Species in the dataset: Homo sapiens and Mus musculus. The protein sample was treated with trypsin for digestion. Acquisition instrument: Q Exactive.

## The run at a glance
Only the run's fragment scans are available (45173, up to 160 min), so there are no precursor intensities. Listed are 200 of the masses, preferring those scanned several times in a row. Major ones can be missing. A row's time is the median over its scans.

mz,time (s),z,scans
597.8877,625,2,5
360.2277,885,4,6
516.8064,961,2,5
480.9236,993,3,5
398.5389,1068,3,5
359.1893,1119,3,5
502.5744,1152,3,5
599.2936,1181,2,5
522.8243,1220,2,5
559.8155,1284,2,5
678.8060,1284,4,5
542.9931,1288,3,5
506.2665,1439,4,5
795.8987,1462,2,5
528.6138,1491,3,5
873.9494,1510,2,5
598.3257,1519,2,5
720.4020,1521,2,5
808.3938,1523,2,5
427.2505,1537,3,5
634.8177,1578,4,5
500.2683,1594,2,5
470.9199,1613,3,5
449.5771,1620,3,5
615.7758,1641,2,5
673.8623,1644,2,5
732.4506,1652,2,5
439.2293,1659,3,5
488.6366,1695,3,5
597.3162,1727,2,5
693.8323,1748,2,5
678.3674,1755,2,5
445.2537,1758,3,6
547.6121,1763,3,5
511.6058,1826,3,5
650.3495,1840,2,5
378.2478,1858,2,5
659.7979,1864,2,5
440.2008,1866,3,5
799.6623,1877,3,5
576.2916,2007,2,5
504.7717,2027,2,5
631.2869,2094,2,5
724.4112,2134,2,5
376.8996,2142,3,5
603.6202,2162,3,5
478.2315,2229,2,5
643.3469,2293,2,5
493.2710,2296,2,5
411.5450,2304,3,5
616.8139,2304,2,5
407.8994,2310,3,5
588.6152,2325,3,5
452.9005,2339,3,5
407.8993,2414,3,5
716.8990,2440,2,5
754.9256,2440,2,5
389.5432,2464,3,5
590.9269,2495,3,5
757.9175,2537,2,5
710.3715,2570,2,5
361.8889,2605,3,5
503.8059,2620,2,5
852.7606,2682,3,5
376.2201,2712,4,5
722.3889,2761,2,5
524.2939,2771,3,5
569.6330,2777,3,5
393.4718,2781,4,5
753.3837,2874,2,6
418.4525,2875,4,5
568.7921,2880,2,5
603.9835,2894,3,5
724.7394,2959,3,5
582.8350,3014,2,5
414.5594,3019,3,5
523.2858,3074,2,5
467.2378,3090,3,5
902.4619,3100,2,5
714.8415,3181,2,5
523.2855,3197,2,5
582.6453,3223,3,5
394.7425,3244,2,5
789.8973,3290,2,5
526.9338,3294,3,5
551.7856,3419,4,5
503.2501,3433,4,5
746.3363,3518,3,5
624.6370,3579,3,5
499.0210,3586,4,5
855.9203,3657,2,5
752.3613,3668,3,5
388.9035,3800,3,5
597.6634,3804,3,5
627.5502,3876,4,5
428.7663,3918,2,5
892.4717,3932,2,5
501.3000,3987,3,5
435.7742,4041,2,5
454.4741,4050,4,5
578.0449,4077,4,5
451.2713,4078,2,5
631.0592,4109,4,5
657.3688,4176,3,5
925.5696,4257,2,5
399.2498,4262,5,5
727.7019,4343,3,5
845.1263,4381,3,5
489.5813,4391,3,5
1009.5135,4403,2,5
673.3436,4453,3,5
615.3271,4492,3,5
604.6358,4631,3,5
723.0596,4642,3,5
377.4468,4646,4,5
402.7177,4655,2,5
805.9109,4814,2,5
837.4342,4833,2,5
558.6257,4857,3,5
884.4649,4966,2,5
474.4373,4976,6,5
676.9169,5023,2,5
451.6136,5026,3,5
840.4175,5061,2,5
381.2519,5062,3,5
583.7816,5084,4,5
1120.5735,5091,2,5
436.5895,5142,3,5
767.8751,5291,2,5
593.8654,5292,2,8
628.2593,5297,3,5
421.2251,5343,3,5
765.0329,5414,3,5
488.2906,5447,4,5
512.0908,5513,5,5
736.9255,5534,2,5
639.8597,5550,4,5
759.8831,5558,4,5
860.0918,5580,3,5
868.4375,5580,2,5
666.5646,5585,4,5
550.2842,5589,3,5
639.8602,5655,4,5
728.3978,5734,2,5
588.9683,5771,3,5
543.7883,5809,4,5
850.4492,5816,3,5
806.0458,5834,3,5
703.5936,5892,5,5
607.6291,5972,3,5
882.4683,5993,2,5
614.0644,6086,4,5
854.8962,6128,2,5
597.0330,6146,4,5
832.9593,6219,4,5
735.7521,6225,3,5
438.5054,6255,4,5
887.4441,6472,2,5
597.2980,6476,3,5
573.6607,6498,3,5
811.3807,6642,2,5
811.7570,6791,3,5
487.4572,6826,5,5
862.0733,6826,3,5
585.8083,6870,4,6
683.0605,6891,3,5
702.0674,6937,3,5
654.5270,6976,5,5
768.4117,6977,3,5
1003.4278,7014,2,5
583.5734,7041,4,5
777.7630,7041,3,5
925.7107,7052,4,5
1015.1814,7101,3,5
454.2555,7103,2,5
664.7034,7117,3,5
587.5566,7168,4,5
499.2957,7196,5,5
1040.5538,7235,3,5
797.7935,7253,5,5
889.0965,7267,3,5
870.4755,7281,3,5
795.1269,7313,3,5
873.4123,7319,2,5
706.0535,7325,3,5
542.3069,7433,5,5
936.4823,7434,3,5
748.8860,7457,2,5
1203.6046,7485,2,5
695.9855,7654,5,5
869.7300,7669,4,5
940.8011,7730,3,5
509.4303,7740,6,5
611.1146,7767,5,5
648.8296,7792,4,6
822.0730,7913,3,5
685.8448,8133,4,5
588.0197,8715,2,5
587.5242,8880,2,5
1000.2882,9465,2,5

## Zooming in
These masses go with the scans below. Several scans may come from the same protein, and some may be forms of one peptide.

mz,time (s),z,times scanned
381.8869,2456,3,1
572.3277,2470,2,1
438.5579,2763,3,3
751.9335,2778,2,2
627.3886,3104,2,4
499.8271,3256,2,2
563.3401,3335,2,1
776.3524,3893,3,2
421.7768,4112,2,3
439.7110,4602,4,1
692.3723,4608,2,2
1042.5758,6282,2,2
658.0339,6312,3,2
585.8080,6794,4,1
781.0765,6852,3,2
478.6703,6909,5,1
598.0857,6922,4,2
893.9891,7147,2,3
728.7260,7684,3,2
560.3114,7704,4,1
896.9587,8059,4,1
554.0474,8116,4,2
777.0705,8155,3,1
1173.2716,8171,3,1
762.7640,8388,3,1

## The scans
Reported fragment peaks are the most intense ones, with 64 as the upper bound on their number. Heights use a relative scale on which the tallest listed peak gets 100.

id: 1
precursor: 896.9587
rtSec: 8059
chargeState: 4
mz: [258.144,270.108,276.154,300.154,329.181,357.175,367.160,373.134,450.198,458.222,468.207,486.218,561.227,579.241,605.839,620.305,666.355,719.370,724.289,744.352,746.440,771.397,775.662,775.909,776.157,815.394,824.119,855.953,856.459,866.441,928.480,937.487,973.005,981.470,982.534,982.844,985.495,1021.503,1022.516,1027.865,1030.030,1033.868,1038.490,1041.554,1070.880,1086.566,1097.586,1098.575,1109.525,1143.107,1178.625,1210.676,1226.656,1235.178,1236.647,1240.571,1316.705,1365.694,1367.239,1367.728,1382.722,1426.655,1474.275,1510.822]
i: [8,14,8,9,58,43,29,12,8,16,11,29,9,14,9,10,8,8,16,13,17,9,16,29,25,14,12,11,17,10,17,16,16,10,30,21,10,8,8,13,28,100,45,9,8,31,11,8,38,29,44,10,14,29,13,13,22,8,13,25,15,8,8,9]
Candidate: DAGIEPGPDTYLALLNAYAEKGDIDHVKQTLEK
Confidence in the match: high
From: Leucine-rich PPR motif-containing protein, mitochondrial (LRPPRC, P42704)
Peak labels: 258.14 = y2-18, 270.11 = int(GPD), 276.15 = y2, 300.15 = int(GIE), 329.18 = a4, 357.18 = b4, 367.16 = int(PGPD), 458.22 = a5, 468.21 = b5-18, 486.22 = b5, 605.84 = y10^2, 746.44 = y6, 855.95 = y15^2, 856.46 = y15^2 isotope, 928.48 = y16-18^2, 937.49 = y16^2, 973.01 = y17^2, 1021.50 = y18-17^2, 1030.03 = y18^2, 1033.87 = y28^3, 1086.57 = y19^2, 1097.59 = y9, 1143.11 = y20^2, 1178.63 = y21^2, 1210.68 = y10, 1226.66 = y22-17^2, 1235.18 = y22^2, 1316.71 = y23^2, 1365.69 = y12-17, 1367.24 = y24^2, 1382.72 = y12, 1510.82 = y13

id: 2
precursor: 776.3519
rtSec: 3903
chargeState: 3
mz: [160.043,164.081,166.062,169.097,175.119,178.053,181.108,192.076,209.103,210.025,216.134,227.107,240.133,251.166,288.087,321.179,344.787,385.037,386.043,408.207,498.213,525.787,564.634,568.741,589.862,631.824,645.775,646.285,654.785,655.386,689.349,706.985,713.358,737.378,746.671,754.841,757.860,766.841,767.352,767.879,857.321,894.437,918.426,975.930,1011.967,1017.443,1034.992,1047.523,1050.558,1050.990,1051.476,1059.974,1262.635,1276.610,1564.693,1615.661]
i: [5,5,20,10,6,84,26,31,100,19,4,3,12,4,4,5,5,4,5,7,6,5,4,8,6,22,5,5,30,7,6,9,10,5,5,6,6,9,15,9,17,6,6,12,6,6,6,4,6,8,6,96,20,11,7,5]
Candidate: AHPAAEEEDDPDRPIEFSSSK
Confidence in the match: fairly high
From: Ubiquinol-cytochrome c reductase complex assembly factor 4 (UQCC4, Q4G0I0)
Peak labels: 169.10 = int(PA), 181.11 = a2, 209.10 = b2, 216.13 = y2-18, 240.13 = int(PAA), 321.18 = y3, 408.21 = y4, 525.79 = y9^2, 631.82 = y11^2, 689.35 = y12^2, 706.99 = y19^3, 975.93 = y17^2, 1050.56 = y9, 1050.99 = y19-18^2, 1051.48 = y19-17^2, 1059.97 = y19^2, 1262.64 = y11

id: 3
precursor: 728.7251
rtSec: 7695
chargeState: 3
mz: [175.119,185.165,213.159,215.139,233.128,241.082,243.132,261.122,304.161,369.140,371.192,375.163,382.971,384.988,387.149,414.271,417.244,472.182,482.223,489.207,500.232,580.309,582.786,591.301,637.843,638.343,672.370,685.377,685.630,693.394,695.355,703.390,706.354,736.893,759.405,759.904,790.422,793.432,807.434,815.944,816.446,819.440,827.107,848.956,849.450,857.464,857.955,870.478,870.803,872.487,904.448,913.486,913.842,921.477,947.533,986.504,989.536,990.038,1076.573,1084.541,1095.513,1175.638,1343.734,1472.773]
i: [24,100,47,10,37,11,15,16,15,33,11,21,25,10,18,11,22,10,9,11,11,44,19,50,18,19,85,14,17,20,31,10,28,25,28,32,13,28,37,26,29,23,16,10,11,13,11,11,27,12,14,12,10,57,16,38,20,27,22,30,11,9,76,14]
Candidate: VIEEQLEPAVEKISIMAER
Confidence in the match: high
From: Leucine-rich PPR motif-containing protein, mitochondrial (LRPPRC, P42704)
Peak labels: 175.12 = y1, 185.17 = a2, 213.16 = b2, 215.14 = int(IE-28), 243.13 = int(IE), 304.16 = y2, 369.14 = int(EEQ-18), 371.19 = int(EQL), 387.15 = int(EEQ), 489.21 = y4-17, 500.23 = int(IEEQ), 672.37 = y12^2, 695.36 = b6-17, 706.35 = y6, 736.89 = y13^2, 793.43 = y14^2, 819.44 = y7, 848.96 = y15-17^2, 849.45 = y15-17^2 isotope, 857.46 = y15^2, 947.53 = y8, 986.50 = y17^2, 1076.57 = y9, 1175.64 = y10, 1343.73 = y12, 1472.77 = y13

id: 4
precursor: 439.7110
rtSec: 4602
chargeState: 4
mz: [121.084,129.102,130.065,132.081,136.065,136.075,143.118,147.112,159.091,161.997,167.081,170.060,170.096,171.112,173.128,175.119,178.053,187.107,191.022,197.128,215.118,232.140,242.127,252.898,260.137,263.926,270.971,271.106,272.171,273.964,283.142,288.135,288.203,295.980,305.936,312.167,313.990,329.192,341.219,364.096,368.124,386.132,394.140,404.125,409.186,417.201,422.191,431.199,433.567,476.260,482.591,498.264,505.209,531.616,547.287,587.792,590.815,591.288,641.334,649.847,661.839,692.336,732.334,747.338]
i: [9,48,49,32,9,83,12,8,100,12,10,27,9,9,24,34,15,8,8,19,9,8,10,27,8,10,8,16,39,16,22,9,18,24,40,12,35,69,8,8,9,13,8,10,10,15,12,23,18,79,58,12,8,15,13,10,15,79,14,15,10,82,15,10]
Candidate: no reliable match

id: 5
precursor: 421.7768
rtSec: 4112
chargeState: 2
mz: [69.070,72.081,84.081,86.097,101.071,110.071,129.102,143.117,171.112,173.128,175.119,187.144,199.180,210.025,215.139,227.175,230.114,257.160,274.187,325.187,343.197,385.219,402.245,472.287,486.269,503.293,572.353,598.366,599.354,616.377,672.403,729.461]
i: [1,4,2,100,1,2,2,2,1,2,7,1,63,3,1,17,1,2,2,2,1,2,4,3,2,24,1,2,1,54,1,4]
Candidate: LIITQVR
Confidence in the match: fairly high
From: Leucine-rich PPR motif-containing protein, mitochondrial (LRPPRC, P42704) (or a close relative)
Peak labels: 72.08 = immonium V, 86.10 = immonium L/I, 101.07 = immonium Q, 175.12 = y1, 187.14 = int(IT-28), 199.18 = a2, 215.14 = int(IT), 227.18 = b2, 230.11 = int(TQ), 257.16 = y2-17, 274.19 = y2, 325.19 = int(ITQ-18), 343.20 = int(ITQ), 385.22 = y3-17, 402.25 = y3, 486.27 = y4-17, 503.29 = y4, 598.37 = y5-18, 599.35 = y5-17, 616.38 = y5, 729.46 = y6

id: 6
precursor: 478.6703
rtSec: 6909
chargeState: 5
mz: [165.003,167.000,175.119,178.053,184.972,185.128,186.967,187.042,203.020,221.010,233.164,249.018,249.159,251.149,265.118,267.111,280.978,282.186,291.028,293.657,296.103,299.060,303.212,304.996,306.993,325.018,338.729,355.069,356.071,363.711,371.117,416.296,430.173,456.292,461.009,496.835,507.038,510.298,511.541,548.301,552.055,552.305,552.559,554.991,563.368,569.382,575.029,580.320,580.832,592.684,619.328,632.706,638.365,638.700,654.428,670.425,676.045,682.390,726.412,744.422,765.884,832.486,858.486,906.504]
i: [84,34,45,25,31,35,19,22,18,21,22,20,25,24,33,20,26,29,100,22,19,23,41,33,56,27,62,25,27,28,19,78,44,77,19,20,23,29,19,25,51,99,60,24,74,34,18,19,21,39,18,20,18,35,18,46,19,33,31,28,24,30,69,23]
Candidate: ALYEHLTAKNTKLDDLFLKR
Confidence in the match: high
From: Leucine-rich PPR motif-containing protein, mitochondrial (LRPPRC, P42704)
Peak labels: 175.12 = y1, 185.13 = b2, 282.19 = y4^2, 303.21 = y2, 338.73 = y5^2, 416.30 = y3, 430.17 = int(YEH), 510.30 = y8^2, 554.99 = y14^3, 563.37 = y4, 592.68 = y15^3, 638.37 = y16^3, 638.70 = y16^3 isotope, 906.50 = y7

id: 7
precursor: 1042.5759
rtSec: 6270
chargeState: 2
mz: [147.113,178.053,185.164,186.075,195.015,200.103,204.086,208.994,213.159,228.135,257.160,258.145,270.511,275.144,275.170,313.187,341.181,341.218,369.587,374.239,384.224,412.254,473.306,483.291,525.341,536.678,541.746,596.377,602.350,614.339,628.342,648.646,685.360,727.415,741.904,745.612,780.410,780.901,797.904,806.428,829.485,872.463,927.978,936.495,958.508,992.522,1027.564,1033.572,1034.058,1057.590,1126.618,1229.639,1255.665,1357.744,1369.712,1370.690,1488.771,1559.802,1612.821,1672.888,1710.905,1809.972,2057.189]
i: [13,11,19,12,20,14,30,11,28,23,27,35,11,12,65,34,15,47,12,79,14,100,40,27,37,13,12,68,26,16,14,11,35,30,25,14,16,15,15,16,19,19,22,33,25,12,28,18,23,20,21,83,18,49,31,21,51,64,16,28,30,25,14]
Candidate: VIQALAMKGDVENIEVVQK
Confidence in the match: high
From: Leucine-rich PPR motif-containing protein, mitochondrial (LRPPRC, P42704)
Peak labels: 147.11 = y1, 185.16 = a2, 200.10 = int(QA), 213.16 = b2, 228.14 = int(NI), 257.16 = y2-18, 258.15 = y2-17, 275.17 = y2, 313.19 = int(IQA), 341.22 = b3, 374.24 = y3, 384.22 = int(QALA), 412.25 = b4, 473.31 = y4, 525.34 = b5, 596.38 = b6, 602.35 = y5, 628.34 = b12^2, 685.36 = b13^2, 727.42 = b7, 741.90 = b14^2, 780.41 = y14^2, 797.90 = b15-17^2, 806.43 = b15^2, 829.49 = y7, 872.46 = y16^2, 927.98 = y17-17^2, 936.50 = y17^2, 958.51 = y8, 1027.56 = b10, 1033.57 = p-18^2, 1034.06 = p-17^2, 1057.59 = y9, 1126.62 = b11, 1229.64 = y11, 1255.67 = b12, 1357.74 = y12, 1369.71 = b13, 1488.77 = y13, 1559.80 = y14, 1672.89 = y15, 1710.91 = b16, 1809.97 = b17

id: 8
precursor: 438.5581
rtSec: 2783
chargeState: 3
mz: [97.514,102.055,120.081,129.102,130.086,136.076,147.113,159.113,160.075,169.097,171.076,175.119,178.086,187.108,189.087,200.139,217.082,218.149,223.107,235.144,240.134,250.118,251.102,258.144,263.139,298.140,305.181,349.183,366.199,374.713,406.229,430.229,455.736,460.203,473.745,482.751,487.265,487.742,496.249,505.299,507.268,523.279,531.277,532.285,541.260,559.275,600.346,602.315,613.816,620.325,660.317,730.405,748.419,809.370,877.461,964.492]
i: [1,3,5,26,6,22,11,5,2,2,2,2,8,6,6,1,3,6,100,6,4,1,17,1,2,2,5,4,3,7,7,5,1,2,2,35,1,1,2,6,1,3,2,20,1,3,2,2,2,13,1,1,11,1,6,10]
Candidate: SYVSEKDVTSAK
Confidence in the match: high
From: Leucine-rich PPR motif-containing protein, mitochondrial (LRPPRC, P42704)
Peak labels: 102.06 = immonium E, 129.10 = y1-18, 130.09 = y1-17, 136.08 = immonium Y, 147.11 = y1, 159.11 = int(VS-28), 169.10 = int(VS-18), 171.08 = int(TS-18), 187.11 = int(VS), 189.09 = int(TS), 200.14 = y2-18, 217.08 = int(SE), 218.15 = y2, 223.11 = a2, 235.14 = int(YV-28), 240.13 = int(EK-18), 251.10 = b2, 258.14 = int(EK), 263.14 = int(YV), 305.18 = y3, 366.20 = y7-17^2, 374.71 = y7^2, 406.23 = y4, 430.23 = y8-18^2, 460.20 = int(SEKD), 473.75 = y9-18^2, 482.75 = y9^2, 505.30 = y5, 523.28 = y10-18^2, 532.29 = y10^2, 602.32 = y6-18, 613.82 = y11^2, 620.33 = y6, 730.41 = y7-18, 748.42 = y7, 809.37 = b7, 877.46 = y8, 964.49 = y9

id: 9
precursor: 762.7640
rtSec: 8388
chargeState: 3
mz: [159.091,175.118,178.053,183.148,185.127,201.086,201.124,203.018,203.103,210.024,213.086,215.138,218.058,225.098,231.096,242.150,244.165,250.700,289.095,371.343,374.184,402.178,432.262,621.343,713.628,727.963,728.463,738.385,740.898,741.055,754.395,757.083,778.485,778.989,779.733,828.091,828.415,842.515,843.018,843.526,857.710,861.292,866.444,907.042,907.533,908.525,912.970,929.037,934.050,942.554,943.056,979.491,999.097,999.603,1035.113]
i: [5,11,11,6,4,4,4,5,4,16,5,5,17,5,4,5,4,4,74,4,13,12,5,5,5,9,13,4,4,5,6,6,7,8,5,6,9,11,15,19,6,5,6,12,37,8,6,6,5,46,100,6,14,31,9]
Candidate: C[Carbamidomethyl]GAIAEQTPILLLFLLRNSR selected as M+1
Confidence in the match: fairly high
From: Leucine-rich PPR motif-containing protein, mitochondrial (LRPPRC, P42704)
Peak labels: 175.12 = y1, 218.06 = b2, 242.15 = int(GAI), 289.10 = b3, 374.18 = a4, 402.18 = b4, 727.96 = y12^2, 728.46 = y12^2 isotope, 778.49 = y13^2, 778.99 = y13^2 isotope, 842.52 = y14^2, 843.02 = y14^2 isotope, 843.53 = y14^2 2nd isotope, 907.04 = y15^2, 942.55 = y16^2, 943.06 = y16^2 isotope, 999.10 = y17^2, 999.60 = y17^2 isotope

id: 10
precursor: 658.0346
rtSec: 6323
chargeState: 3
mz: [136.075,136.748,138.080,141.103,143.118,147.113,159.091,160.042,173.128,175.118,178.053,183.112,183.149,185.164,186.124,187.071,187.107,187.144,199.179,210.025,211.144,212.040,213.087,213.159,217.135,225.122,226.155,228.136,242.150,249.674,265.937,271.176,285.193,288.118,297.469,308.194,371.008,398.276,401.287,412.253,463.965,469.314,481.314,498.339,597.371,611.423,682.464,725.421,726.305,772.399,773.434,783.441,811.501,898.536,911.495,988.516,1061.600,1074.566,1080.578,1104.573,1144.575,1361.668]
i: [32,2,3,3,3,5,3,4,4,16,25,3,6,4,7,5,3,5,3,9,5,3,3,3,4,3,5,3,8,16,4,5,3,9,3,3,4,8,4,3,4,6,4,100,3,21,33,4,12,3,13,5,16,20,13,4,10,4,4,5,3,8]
Candidate: GKVLAQQGEYSEAIPILR
Confidence in the match: high
From: Peptidyl-prolyl cis-trans isomerase FKBP8 (FKBP8, Q14318)
Peak labels: 136.08 = immonium Y, 175.12 = y1, 183.15 = int(IP-28), 185.16 = int(VL-28), 186.12 = b2, 187.07 = int(GE), 211.14 = int(IP), 213.16 = int(VL), 226.16 = b5-18^2, 249.67 = y4^2, 271.18 = y2-17, 285.19 = b3, 288.12 = int(SEA), 398.28 = b4, 401.29 = y3, 412.25 = int(VLAQ), 469.31 = b5, 481.31 = y4-17, 498.34 = y4, 597.37 = b6, 611.42 = y5, 682.46 = y6, 811.50 = y7, 898.54 = y8, 911.50 = b9, 1061.60 = y9, 1074.57 = b10, 1361.67 = b13

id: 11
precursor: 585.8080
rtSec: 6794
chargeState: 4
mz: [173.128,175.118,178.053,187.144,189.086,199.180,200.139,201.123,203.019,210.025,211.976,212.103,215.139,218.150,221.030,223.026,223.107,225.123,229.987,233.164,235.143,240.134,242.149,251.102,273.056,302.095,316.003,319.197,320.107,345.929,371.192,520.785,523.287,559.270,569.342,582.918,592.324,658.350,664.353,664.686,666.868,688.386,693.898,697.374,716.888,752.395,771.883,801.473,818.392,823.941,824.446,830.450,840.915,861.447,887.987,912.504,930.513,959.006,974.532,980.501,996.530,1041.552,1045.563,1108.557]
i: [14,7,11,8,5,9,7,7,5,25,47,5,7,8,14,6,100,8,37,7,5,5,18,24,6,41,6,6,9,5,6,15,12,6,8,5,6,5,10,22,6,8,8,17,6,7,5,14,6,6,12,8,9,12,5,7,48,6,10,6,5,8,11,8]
Against scan 8, the neutral mass is about 1026.55 Da heavier. The peaks in common include that scan's b2 and y2. Shifted by that mass, divided by the ion's charge: scan 8's y7^2 to 887.99 (y16^2 here).
Candidate: SYVSEKDVTSAKALYEHLTAK
Confidence in the match: high
From: Leucine-rich PPR motif-containing protein, mitochondrial (LRPPRC, P42704)
Peak labels: 200.14 = y2-18, 201.12 = y2-17, 218.15 = y2, 223.11 = a2, 251.10 = b2, 319.20 = y3, 523.29 = y9^2, 569.34 = y5, 592.32 = y16^3, 664.35 = y18^3, 664.69 = y18^3 isotope, 697.37 = y19^3, 716.89 = y13^2, 823.94 = y15^2, 824.45 = y15^2 isotope, 861.45 = y7, 887.99 = y16^2, 974.53 = y8, 1045.56 = y9

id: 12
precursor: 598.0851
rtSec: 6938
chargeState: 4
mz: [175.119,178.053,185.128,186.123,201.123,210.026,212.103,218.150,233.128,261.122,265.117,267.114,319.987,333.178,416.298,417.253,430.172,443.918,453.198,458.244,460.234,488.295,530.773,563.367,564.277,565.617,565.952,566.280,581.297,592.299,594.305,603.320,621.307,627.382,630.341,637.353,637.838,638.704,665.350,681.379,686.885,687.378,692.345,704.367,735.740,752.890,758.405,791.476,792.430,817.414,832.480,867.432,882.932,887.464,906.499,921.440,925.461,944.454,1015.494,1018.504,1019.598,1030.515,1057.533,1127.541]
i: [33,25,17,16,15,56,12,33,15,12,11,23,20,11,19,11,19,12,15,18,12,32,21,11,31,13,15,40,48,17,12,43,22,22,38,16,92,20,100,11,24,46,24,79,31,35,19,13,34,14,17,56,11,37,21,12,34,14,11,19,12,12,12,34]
Same neutral mass as scan 6, in a different charge state and at about the same time. Recurring here: that scan's b2, y1, y3, y4 and y7.
Candidate: ALYEHLTAKNTKLDDLFLKR
Confidence in the match: fairly high
From: Leucine-rich PPR motif-containing protein, mitochondrial (LRPPRC, P42704)
Peak labels: 175.12 = y1, 185.13 = b2, 416.30 = y3, 563.37 = y4, 681.38 = y17^3, 735.74 = y18^3, 791.48 = y6, 906.50 = y7, 1019.60 = y8

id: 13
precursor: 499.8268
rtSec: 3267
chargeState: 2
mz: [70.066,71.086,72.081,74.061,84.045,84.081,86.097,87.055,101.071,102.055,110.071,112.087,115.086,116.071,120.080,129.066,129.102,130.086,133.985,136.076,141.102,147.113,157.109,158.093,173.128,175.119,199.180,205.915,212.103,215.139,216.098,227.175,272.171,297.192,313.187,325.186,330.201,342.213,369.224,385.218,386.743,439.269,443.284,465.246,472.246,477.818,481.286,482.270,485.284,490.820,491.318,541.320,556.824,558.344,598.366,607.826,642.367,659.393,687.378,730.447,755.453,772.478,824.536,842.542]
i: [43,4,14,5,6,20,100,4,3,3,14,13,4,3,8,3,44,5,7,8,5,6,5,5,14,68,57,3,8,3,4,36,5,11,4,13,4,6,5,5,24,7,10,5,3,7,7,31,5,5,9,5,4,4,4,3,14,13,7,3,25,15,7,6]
Against scan 5, the neutral mass is about 156.10 Da heavier. Shared peaks include that scan's b2 and y1. Shifted by that mass: scan 5's y3 to 558.34 (y4 here), y4 to 659.39 (y5 here), y5 to 772.48 (y6 here).
Candidate: LIITQVRR
Confidence in the match: high
From: Leucine-rich PPR motif-containing protein, mitochondrial (LRPPRC, P42704)
Peak labels: 72.08 = immonium V, 74.06 = immonium T, 84.05 = immonium Q-17, 86.10 = immonium L/I, 101.07 = immonium Q, 112.09 = immonium R-17, 157.11 = y1-18, 158.09 = y1-17, 175.12 = y1, 199.18 = a2, 215.14 = int(IT), 227.18 = b2, 330.20 = y5^2, 386.74 = y6^2, 443.28 = y7^2, 485.28 = int(TQVR), 490.82 = p-18^2, 491.32 = p-17^2, 541.32 = y4-17, 558.34 = y4, 642.37 = y5-17, 659.39 = y5, 755.45 = y6-17, 772.48 = y6, 824.54 = b7

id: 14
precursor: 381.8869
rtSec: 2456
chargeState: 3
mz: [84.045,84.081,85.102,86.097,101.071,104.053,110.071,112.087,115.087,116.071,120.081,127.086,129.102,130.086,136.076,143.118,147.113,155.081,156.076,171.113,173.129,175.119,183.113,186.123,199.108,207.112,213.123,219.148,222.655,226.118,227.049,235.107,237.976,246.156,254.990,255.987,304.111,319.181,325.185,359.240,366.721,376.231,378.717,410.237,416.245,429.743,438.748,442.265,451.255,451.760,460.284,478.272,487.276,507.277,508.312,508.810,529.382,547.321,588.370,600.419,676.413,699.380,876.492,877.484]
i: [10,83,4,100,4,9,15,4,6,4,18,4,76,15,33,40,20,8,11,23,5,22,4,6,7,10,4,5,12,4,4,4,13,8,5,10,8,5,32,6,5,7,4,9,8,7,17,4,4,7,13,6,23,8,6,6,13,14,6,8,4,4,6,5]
Candidate: GLPGSGKSTLAR
Confidence in the match: high
From: 2',3'-cyclic-nucleotide 3'-phosphodiesterase (CNP, P09543)
Peak labels: 84.08 = immonium K-17, 86.10 = immonium L/I, 112.09 = immonium R-17, 143.12 = a2, 171.11 = b2, 175.12 = y1, 246.16 = y2, 325.19 = b4, 359.24 = y3, 366.72 = y7^2, 410.24 = y8^2, 429.74 = y9-18^2, 438.75 = y9^2, 460.28 = y4, 478.27 = y10-18^2, 487.28 = y10^2, 547.32 = y5, 876.49 = y9

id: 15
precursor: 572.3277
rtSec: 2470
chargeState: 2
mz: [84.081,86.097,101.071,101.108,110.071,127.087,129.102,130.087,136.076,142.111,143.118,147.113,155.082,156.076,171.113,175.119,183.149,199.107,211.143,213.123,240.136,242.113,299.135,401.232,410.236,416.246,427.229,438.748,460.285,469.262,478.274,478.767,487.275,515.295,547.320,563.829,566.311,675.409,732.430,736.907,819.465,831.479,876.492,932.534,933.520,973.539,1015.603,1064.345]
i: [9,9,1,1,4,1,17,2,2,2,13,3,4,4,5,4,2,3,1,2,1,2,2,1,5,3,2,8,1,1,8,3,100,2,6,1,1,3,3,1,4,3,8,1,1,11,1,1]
The same neutral mass as scan 14, in a different charge state and at about the same time. Recurring here: scan 14's b2, y1, y4, y5, y8^2, y9, y9^2 and y10^2.
Candidate: GLPGSGKSTLAR
Confidence in the match: high
From: 2',3'-cyclic-nucleotide 3'-phosphodiesterase (CNP, P09543)
Peak labels: 84.08 = immonium K-17, 86.10 = immonium L/I, 101.11 = immonium K, 127.09 = int(PG-28), 143.12 = a2, 155.08 = int(PG), 171.11 = b2, 175.12 = y1, 183.15 = int(LP-28), 211.14 = int(LP), 242.11 = int(PGS), 299.14 = int(PGSG), 401.23 = y8-18^2, 410.24 = y8^2, 427.23 = int(PGSGK), 438.75 = y9^2, 460.29 = y4, 478.27 = y10-18^2, 478.77 = y10-17^2, 487.28 = y10^2, 547.32 = y5, 675.41 = y6, 732.43 = y7, 819.47 = y8, 876.49 = y9, 973.54 = y10

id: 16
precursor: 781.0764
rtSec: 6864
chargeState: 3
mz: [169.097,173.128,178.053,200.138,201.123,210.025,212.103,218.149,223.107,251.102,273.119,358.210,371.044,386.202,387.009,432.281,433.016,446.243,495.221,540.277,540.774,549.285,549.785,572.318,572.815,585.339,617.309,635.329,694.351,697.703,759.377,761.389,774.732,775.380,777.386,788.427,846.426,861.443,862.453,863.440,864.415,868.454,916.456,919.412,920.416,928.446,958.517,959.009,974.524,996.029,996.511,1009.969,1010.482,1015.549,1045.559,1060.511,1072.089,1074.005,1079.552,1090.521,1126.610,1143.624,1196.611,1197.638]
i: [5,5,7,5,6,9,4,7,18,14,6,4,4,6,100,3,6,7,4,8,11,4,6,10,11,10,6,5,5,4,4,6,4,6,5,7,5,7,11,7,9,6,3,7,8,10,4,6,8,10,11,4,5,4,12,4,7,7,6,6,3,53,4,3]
Candidate: SYVSEKDVTSAKALYEHLTAK selected as M+1
Confidence in the match: fairly high
From: Leucine-rich PPR motif-containing protein, mitochondrial (LRPPRC, P42704)
Peak labels: 200.14 = y2-18, 201.12 = y2-17, 218.15 = y2, 223.11 = a2, 251.10 = b2, 432.28 = y4, 694.35 = b6, 774.73 = p-18^3, 861.44 = y7, 862.45 = y7 isotope, 974.52 = y8, 996.03 = y18^2, 1045.56 = y9

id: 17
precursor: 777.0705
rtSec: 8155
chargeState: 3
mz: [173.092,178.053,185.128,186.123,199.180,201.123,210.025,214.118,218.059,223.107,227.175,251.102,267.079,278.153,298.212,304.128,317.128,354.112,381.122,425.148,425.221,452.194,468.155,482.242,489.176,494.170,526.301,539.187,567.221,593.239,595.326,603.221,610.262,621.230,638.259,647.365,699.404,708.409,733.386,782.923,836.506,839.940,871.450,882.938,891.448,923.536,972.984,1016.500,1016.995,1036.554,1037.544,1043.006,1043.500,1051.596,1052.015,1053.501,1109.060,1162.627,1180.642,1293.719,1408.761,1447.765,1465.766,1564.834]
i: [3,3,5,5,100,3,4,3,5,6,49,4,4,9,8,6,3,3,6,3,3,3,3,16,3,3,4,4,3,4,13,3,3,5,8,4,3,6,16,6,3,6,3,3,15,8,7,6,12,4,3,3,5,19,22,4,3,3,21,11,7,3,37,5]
Candidate: LIASYCNVGDIEGASKILGFMK
Confidence in the match: high
From: Leucine-rich PPR motif-containing protein, mitochondrial (LRPPRC, P42704)
Peak labels: 185.13 = int(IA), 186.12 = int(NV-28), 199.18 = a2, 214.12 = int(NV), 218.06 = int(CN), 223.11 = int(SY-28), 227.18 = b2, 251.10 = int(SY), 267.08 = int(YC), 278.15 = y2, 298.21 = b3, 317.13 = int(CNV), 354.11 = int(SYC), 381.12 = int(YCN), 425.15 = int(ASYC), 425.22 = y3, 468.16 = int(SYCN), 482.24 = y4, 526.30 = y10^2, 595.33 = y5, 647.37 = y12^2, 708.41 = y6, 733.39 = y14^2, 782.92 = y15^2, 836.51 = y7, 839.94 = y16^2, 882.94 = y17-17^2, 891.45 = y17^2, 923.54 = y8, 972.98 = y18^2, 1016.50 = y19^2, 1017.00 = y19^2 isotope, 1043.01 = y20-18^2, 1043.50 = y20-17^2, 1051.60 = y10, 1052.02 = y20^2, 1162.63 = y11-18, 1180.64 = y11, 1293.72 = y12, 1408.76 = y13, 1447.77 = y14-18, 1465.77 = y14, 1564.83 = y15

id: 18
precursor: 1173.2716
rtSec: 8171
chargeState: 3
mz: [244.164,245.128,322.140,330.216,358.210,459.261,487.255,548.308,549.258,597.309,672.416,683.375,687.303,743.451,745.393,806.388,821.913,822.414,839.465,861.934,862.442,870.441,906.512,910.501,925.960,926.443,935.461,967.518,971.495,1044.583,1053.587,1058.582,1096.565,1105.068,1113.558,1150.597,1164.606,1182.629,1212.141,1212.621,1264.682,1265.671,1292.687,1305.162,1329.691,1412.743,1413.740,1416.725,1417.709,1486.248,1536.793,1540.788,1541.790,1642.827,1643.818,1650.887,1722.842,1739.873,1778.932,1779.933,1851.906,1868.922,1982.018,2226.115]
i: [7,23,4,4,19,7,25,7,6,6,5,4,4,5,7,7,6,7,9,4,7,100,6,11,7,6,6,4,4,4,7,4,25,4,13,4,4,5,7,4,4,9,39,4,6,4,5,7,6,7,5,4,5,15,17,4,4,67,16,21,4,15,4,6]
Candidate: YASLLKYAGEPVPFIEPPESFEFYAQQLRK
Confidence in the match: high
From: Leucine-rich PPR motif-containing protein, mitochondrial (LRPPRC, P42704)
Peak labels: 245.13 = int(PF), 322.14 = b3, 358.21 = int(PFI), 487.26 = int(PFIE), 548.31 = b5, 597.31 = b11^2, 672.42 = y5, 683.38 = int(PVPFIE), 743.45 = y6, 821.91 = y13^2, 822.41 = y13^2 isotope, 839.47 = b7, 861.93 = y14-17^2, 862.44 = y14-17^2 isotope, 870.44 = y14^2, 906.51 = y7, 910.50 = b8, 925.96 = y15-18^2, 926.44 = y15-17^2, 967.52 = b9, 1053.59 = y8, 1096.57 = b10, 1113.56 = y18^2, 1164.61 = y9-18, 1182.63 = y9, 1292.69 = b12, 1329.69 = y10, 1416.73 = y11, 1536.79 = b14, 1642.83 = y13, 1643.82 = y13 isotope, 1722.84 = y14-17, 1739.87 = y14, 1778.93 = b16, 1779.93 = b16 isotope, 1851.91 = y15-17, 1868.92 = y15, 1982.02 = y16, 2226.12 = y18

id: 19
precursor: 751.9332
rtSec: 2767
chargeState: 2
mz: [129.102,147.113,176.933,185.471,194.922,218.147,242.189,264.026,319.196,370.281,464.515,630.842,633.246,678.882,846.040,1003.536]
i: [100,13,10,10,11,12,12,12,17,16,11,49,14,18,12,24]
Candidate: unknown

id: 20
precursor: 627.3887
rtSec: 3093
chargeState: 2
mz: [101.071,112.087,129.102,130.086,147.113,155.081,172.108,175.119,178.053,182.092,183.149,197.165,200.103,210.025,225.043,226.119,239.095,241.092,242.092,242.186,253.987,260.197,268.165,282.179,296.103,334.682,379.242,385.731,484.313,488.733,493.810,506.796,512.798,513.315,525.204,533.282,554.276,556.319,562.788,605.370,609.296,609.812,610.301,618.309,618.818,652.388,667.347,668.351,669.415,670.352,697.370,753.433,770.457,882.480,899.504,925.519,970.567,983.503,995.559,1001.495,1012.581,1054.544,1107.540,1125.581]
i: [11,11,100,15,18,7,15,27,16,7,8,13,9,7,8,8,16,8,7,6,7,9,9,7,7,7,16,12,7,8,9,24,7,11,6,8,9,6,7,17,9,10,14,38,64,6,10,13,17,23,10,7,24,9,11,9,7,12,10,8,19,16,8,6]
Candidate: KIIETPGIRAR
Confidence in the match: high
From: Leucine-rich PPR motif-containing protein, mitochondrial (LRPPRC, P42704)
Peak labels: 112.09 = immonium R-17, 175.12 = y1, 242.19 = b2, 268.17 = int(PGI), 385.73 = y7^2, 484.31 = b4, 506.80 = y9^2, 652.39 = y6-17, 669.42 = y6, 753.43 = y7-17, 770.46 = y7, 882.48 = y8-17, 899.50 = y8, 995.56 = y9-17, 1012.58 = y9

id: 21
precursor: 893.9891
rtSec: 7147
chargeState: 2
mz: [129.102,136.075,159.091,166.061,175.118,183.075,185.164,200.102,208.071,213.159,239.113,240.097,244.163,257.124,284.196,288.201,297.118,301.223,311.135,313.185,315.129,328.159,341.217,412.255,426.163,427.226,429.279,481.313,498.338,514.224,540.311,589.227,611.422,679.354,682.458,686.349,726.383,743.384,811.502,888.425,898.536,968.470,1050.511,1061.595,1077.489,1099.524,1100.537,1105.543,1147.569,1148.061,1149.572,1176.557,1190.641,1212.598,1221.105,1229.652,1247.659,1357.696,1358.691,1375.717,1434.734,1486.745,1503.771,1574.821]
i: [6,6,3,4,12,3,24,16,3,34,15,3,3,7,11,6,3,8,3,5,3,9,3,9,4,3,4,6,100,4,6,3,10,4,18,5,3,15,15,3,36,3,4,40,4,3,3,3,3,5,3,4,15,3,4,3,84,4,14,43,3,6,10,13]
Against scan 10, this peptide measures about 185.12 Da lighter. The peaks in common include scan 10's y1, y4, y5, y6, y7, y8 and y9. Moved by the same mass: scan 10's b4 to 213.16 (b2 here), b5 to 284.20 (b3 here), b6 to 412.26 (b4 here), b9 to 726.38 (b7 here), b13 to 1176.56 (b11 here).
Candidate: VLAQQGEYSEAIPILR
Confidence in the match: high
From: Peptidyl-prolyl cis-trans isomerase FKBP8 (FKBP8, Q14318)
Peak labels: 136.08 = immonium Y, 175.12 = y1, 185.16 = a2, 200.10 = int(AQ), 213.16 = b2, 257.12 = int(QQ), 284.20 = b3, 288.20 = y2, 297.12 = int(QGE-18), 313.19 = int(LAQ), 315.13 = int(QGE), 328.16 = int(AQQ), 412.26 = b4, 481.31 = y4-17, 498.34 = y4, 540.31 = b5, 611.42 = y5, 679.35 = y12-18^2, 682.46 = y6, 726.38 = b7, 743.38 = y13-18^2, 811.50 = y7, 898.54 = y8, 1061.60 = y9, 1176.56 = b11, 1190.64 = y10, 1229.65 = y11-18, 1247.66 = y11, 1357.70 = y12-18, 1358.69 = y12-17, 1375.72 = y12, 1486.75 = y13-17, 1503.77 = y13, 1574.82 = y14

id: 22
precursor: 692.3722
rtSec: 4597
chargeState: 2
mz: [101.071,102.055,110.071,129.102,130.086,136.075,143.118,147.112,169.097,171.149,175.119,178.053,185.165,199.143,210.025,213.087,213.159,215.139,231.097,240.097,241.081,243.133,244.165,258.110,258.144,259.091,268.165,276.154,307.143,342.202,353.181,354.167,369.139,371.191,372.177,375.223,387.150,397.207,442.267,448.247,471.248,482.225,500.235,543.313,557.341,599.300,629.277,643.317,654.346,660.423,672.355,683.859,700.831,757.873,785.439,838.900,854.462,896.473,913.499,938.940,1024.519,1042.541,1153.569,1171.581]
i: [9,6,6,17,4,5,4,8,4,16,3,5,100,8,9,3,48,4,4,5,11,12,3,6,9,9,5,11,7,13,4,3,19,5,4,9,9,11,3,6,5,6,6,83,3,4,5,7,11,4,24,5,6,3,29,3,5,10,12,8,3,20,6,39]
Compared with scan 3, the neutral mass is about 800.42 Da lighter. Recurring here: scan 3's b2. Moved by the same mass: that scan's y8 to 147.11 (y1 here), y9 to 276.15 (y2 here), y10 to 375.22 (y3 here), y12 to 543.31 (y5 here), y13 to 672.36 (y6 here).
Candidate: VIEEQLEPAVEK
Confidence in the match: high
From: Leucine-rich PPR motif-containing protein, mitochondrial (LRPPRC, P42704)
Peak labels: 101.07 = immonium Q, 102.06 = immonium E, 129.10 = y1-18, 130.09 = y1-17, 147.11 = y1, 169.10 = int(PA), 185.17 = a2, 213.16 = b2, 215.14 = int(IE-28), 231.10 = int(EE-28), 240.10 = int(EQ-18), 241.08 = int(EE-18), 243.13 = int(IE), 258.11 = int(EQ), 258.14 = y2-18, 259.09 = int(EE), 268.17 = int(PAV), 276.15 = y2, 342.20 = b3, 353.18 = int(EQL-18), 354.17 = int(IEE-18), 369.14 = int(EEQ-18), 371.19 = int(EQL), 372.18 = int(IEE), 375.22 = y3, 387.15 = int(EEQ), 397.21 = int(EPAV), 448.25 = y8-18^2, 471.25 = b4, 500.24 = int(IEEQ), 543.31 = y5, 599.30 = b5, 654.35 = y6-18, 672.36 = y6, 683.86 = p-17^2, 785.44 = y7, 896.47 = y8-17, 913.50 = y8, 1042.54 = y9, 1153.57 = y10-18, 1171.58 = y10

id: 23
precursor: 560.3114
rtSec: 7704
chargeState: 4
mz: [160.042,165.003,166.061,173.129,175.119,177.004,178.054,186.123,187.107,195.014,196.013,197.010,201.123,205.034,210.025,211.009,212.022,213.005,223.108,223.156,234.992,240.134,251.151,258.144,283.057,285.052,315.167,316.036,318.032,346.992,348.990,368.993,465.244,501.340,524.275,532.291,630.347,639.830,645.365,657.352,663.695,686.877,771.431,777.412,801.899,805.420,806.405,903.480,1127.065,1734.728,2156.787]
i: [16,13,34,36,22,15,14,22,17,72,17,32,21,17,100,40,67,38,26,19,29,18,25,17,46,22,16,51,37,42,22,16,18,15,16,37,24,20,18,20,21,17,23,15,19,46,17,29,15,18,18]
Candidate: IHDVLC[Carbamidomethyl]KLVEKGETDLIQK
Confidence in the match: fairly high
From: Leucine-rich PPR motif-containing protein, mitochondrial (LRPPRC, P42704)
Peak labels: 223.16 = a2, 251.15 = b2, 258.14 = y2-17, 465.24 = b4, 501.34 = y4, 630.35 = y11^2, 903.48 = y8

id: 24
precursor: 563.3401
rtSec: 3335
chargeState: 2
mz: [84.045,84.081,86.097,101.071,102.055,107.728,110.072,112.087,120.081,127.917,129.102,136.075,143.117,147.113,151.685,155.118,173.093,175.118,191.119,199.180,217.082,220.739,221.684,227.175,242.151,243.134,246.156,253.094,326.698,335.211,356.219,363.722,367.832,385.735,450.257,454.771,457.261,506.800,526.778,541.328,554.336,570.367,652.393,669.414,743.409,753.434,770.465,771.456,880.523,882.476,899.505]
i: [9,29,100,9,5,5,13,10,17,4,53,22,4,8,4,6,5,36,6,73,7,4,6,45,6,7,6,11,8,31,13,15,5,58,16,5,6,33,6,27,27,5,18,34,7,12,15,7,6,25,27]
Compared with scan 20, the neutral mass is about 128.10 Da lighter. Recurring here: scan 20's y1, y6, y7, y7^2, y8 and y9^2. Shifted by that mass: that scan's b4 to 356.22 (b3 here).
Candidate: IIETPGIRAR
Confidence in the match: high
From: Leucine-rich PPR motif-containing protein, mitochondrial (LRPPRC, P42704)
Peak labels: 84.05 = immonium E-18, 86.10 = immonium L/I, 102.06 = immonium E, 112.09 = immonium R-17, 175.12 = y1, 199.18 = a2, 227.18 = b2, 243.13 = int(IE), 246.16 = y2, 326.70 = y6-17^2, 335.21 = y6^2, 356.22 = b3, 385.74 = y7^2, 450.26 = y8^2, 457.26 = b4, 506.80 = y9^2, 554.34 = p-18^2, 652.39 = y6-17, 669.41 = y6, 753.43 = y7-17, 770.47 = y7, 880.52 = b8, 882.48 = y8-17, 899.51 = y8

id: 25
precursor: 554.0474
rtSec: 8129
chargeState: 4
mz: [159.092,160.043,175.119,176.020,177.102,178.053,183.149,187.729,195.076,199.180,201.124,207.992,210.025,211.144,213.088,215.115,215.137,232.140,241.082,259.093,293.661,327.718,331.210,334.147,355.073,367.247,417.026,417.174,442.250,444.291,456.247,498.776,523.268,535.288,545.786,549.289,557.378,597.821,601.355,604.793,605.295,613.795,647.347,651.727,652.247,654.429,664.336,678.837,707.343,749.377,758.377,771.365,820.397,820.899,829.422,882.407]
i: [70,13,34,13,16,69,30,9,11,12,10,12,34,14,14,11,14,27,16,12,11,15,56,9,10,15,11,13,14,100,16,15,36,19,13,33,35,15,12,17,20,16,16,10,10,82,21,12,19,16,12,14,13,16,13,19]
Candidate: EEGFPIRPHYFWPLLVGR
Confidence in the match: high
From: Leucine-rich PPR motif-containing protein, mitochondrial (LRPPRC, P42704)
Peak labels: 159.09 = immonium W, 175.12 = y1, 183.15 = int(PI-28), 211.14 = int(PI), 215.12 = y2-17, 232.14 = y2, 241.08 = b2-18, 259.09 = b2, 327.72 = y6^2, 331.21 = y3, 367.25 = int(PIR), 444.29 = y4, 523.27 = b9-18^2, 557.38 = y5, 601.36 = int(PIRPH), 604.79 = b10-18^2, 605.30 = b10-17^2, 613.80 = b10^2, 654.43 = y6, 771.37 = b12-18^2, 820.40 = b13-17^2, 820.90 = b13-17^2 isotope, 829.42 = b7

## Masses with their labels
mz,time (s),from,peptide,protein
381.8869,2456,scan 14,GLPGSGKSTLAR,CNP
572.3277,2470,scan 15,GLPGSGKSTLAR,CNP
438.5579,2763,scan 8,SYVSEKDVTSAK,LRPPRC
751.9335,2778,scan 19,not assigned,-
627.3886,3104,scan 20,KIIETPGIRAR,LRPPRC
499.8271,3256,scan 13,LIITQVRR,LRPPRC
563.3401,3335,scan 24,IIETPGIRAR,LRPPRC
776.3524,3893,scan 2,AHPAAEEEDDPDRPIEFSSSK,UQCC4
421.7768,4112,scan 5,LIITQVR,LRPPRC (or a close relative)
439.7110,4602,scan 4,not assigned,-
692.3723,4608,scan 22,VIEEQLEPAVEK,LRPPRC
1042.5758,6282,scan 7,VIQALAMKGDVENIEVVQK,LRPPRC
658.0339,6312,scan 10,GKVLAQQGEYSEAIPILR,FKBP8
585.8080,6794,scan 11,SYVSEKDVTSAKALYEHLTAK,LRPPRC
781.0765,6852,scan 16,SYVSEKDVTSAKALYEHLTAK selected as M+1,LRPPRC
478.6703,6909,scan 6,ALYEHLTAKNTKLDDLFLKR,LRPPRC
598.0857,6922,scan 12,ALYEHLTAKNTKLDDLFLKR,LRPPRC
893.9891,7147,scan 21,VLAQQGEYSEAIPILR,FKBP8
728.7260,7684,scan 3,VIEEQLEPAVEKISIMAER,LRPPRC
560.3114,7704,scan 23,IHDVLC[Carbamidomethyl]KLVEKGETDLIQK,LRPPRC
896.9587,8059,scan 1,DAGIEPGPDTYLALLNAYAEKGDIDHVKQTLEK,LRPPRC
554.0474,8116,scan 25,EEGFPIRPHYFWPLLVGR,LRPPRC
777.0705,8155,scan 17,LIASYCNVGDIEGASKILGFMK,LRPPRC
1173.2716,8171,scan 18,YASLLKYAGEPVPFIEPPESFEFYAQQLRK,LRPPRC
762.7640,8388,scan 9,C[Carbamidomethyl]GAIAEQTPILLLFLLRNSR selected as M+1,LRPPRC

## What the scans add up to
- Scans 1, 3, 5, 6, 7, 8, 9, 11, 12, 13, 16, 17, 18, 20, 22, 23, 24 and 25: 16 peptides of Leucine-rich PPR motif-containing protein, mitochondrial (LRPPRC, P42704). These scans cover residues 203-224, 260-292, 432-449, 858-876, 909-919, 1110-1117, 1145-1163, 1225-1243, 1277-1296 and 1327-1388 of its 1394 residues. 1 of the peptides could also come from a close relative.
- Scans 10 and 21: 2 peptides of Peptidyl-prolyl cis-trans isomerase FKBP8 (FKBP8, Q14318). These scans cover residues 313-330 of its 412 residues.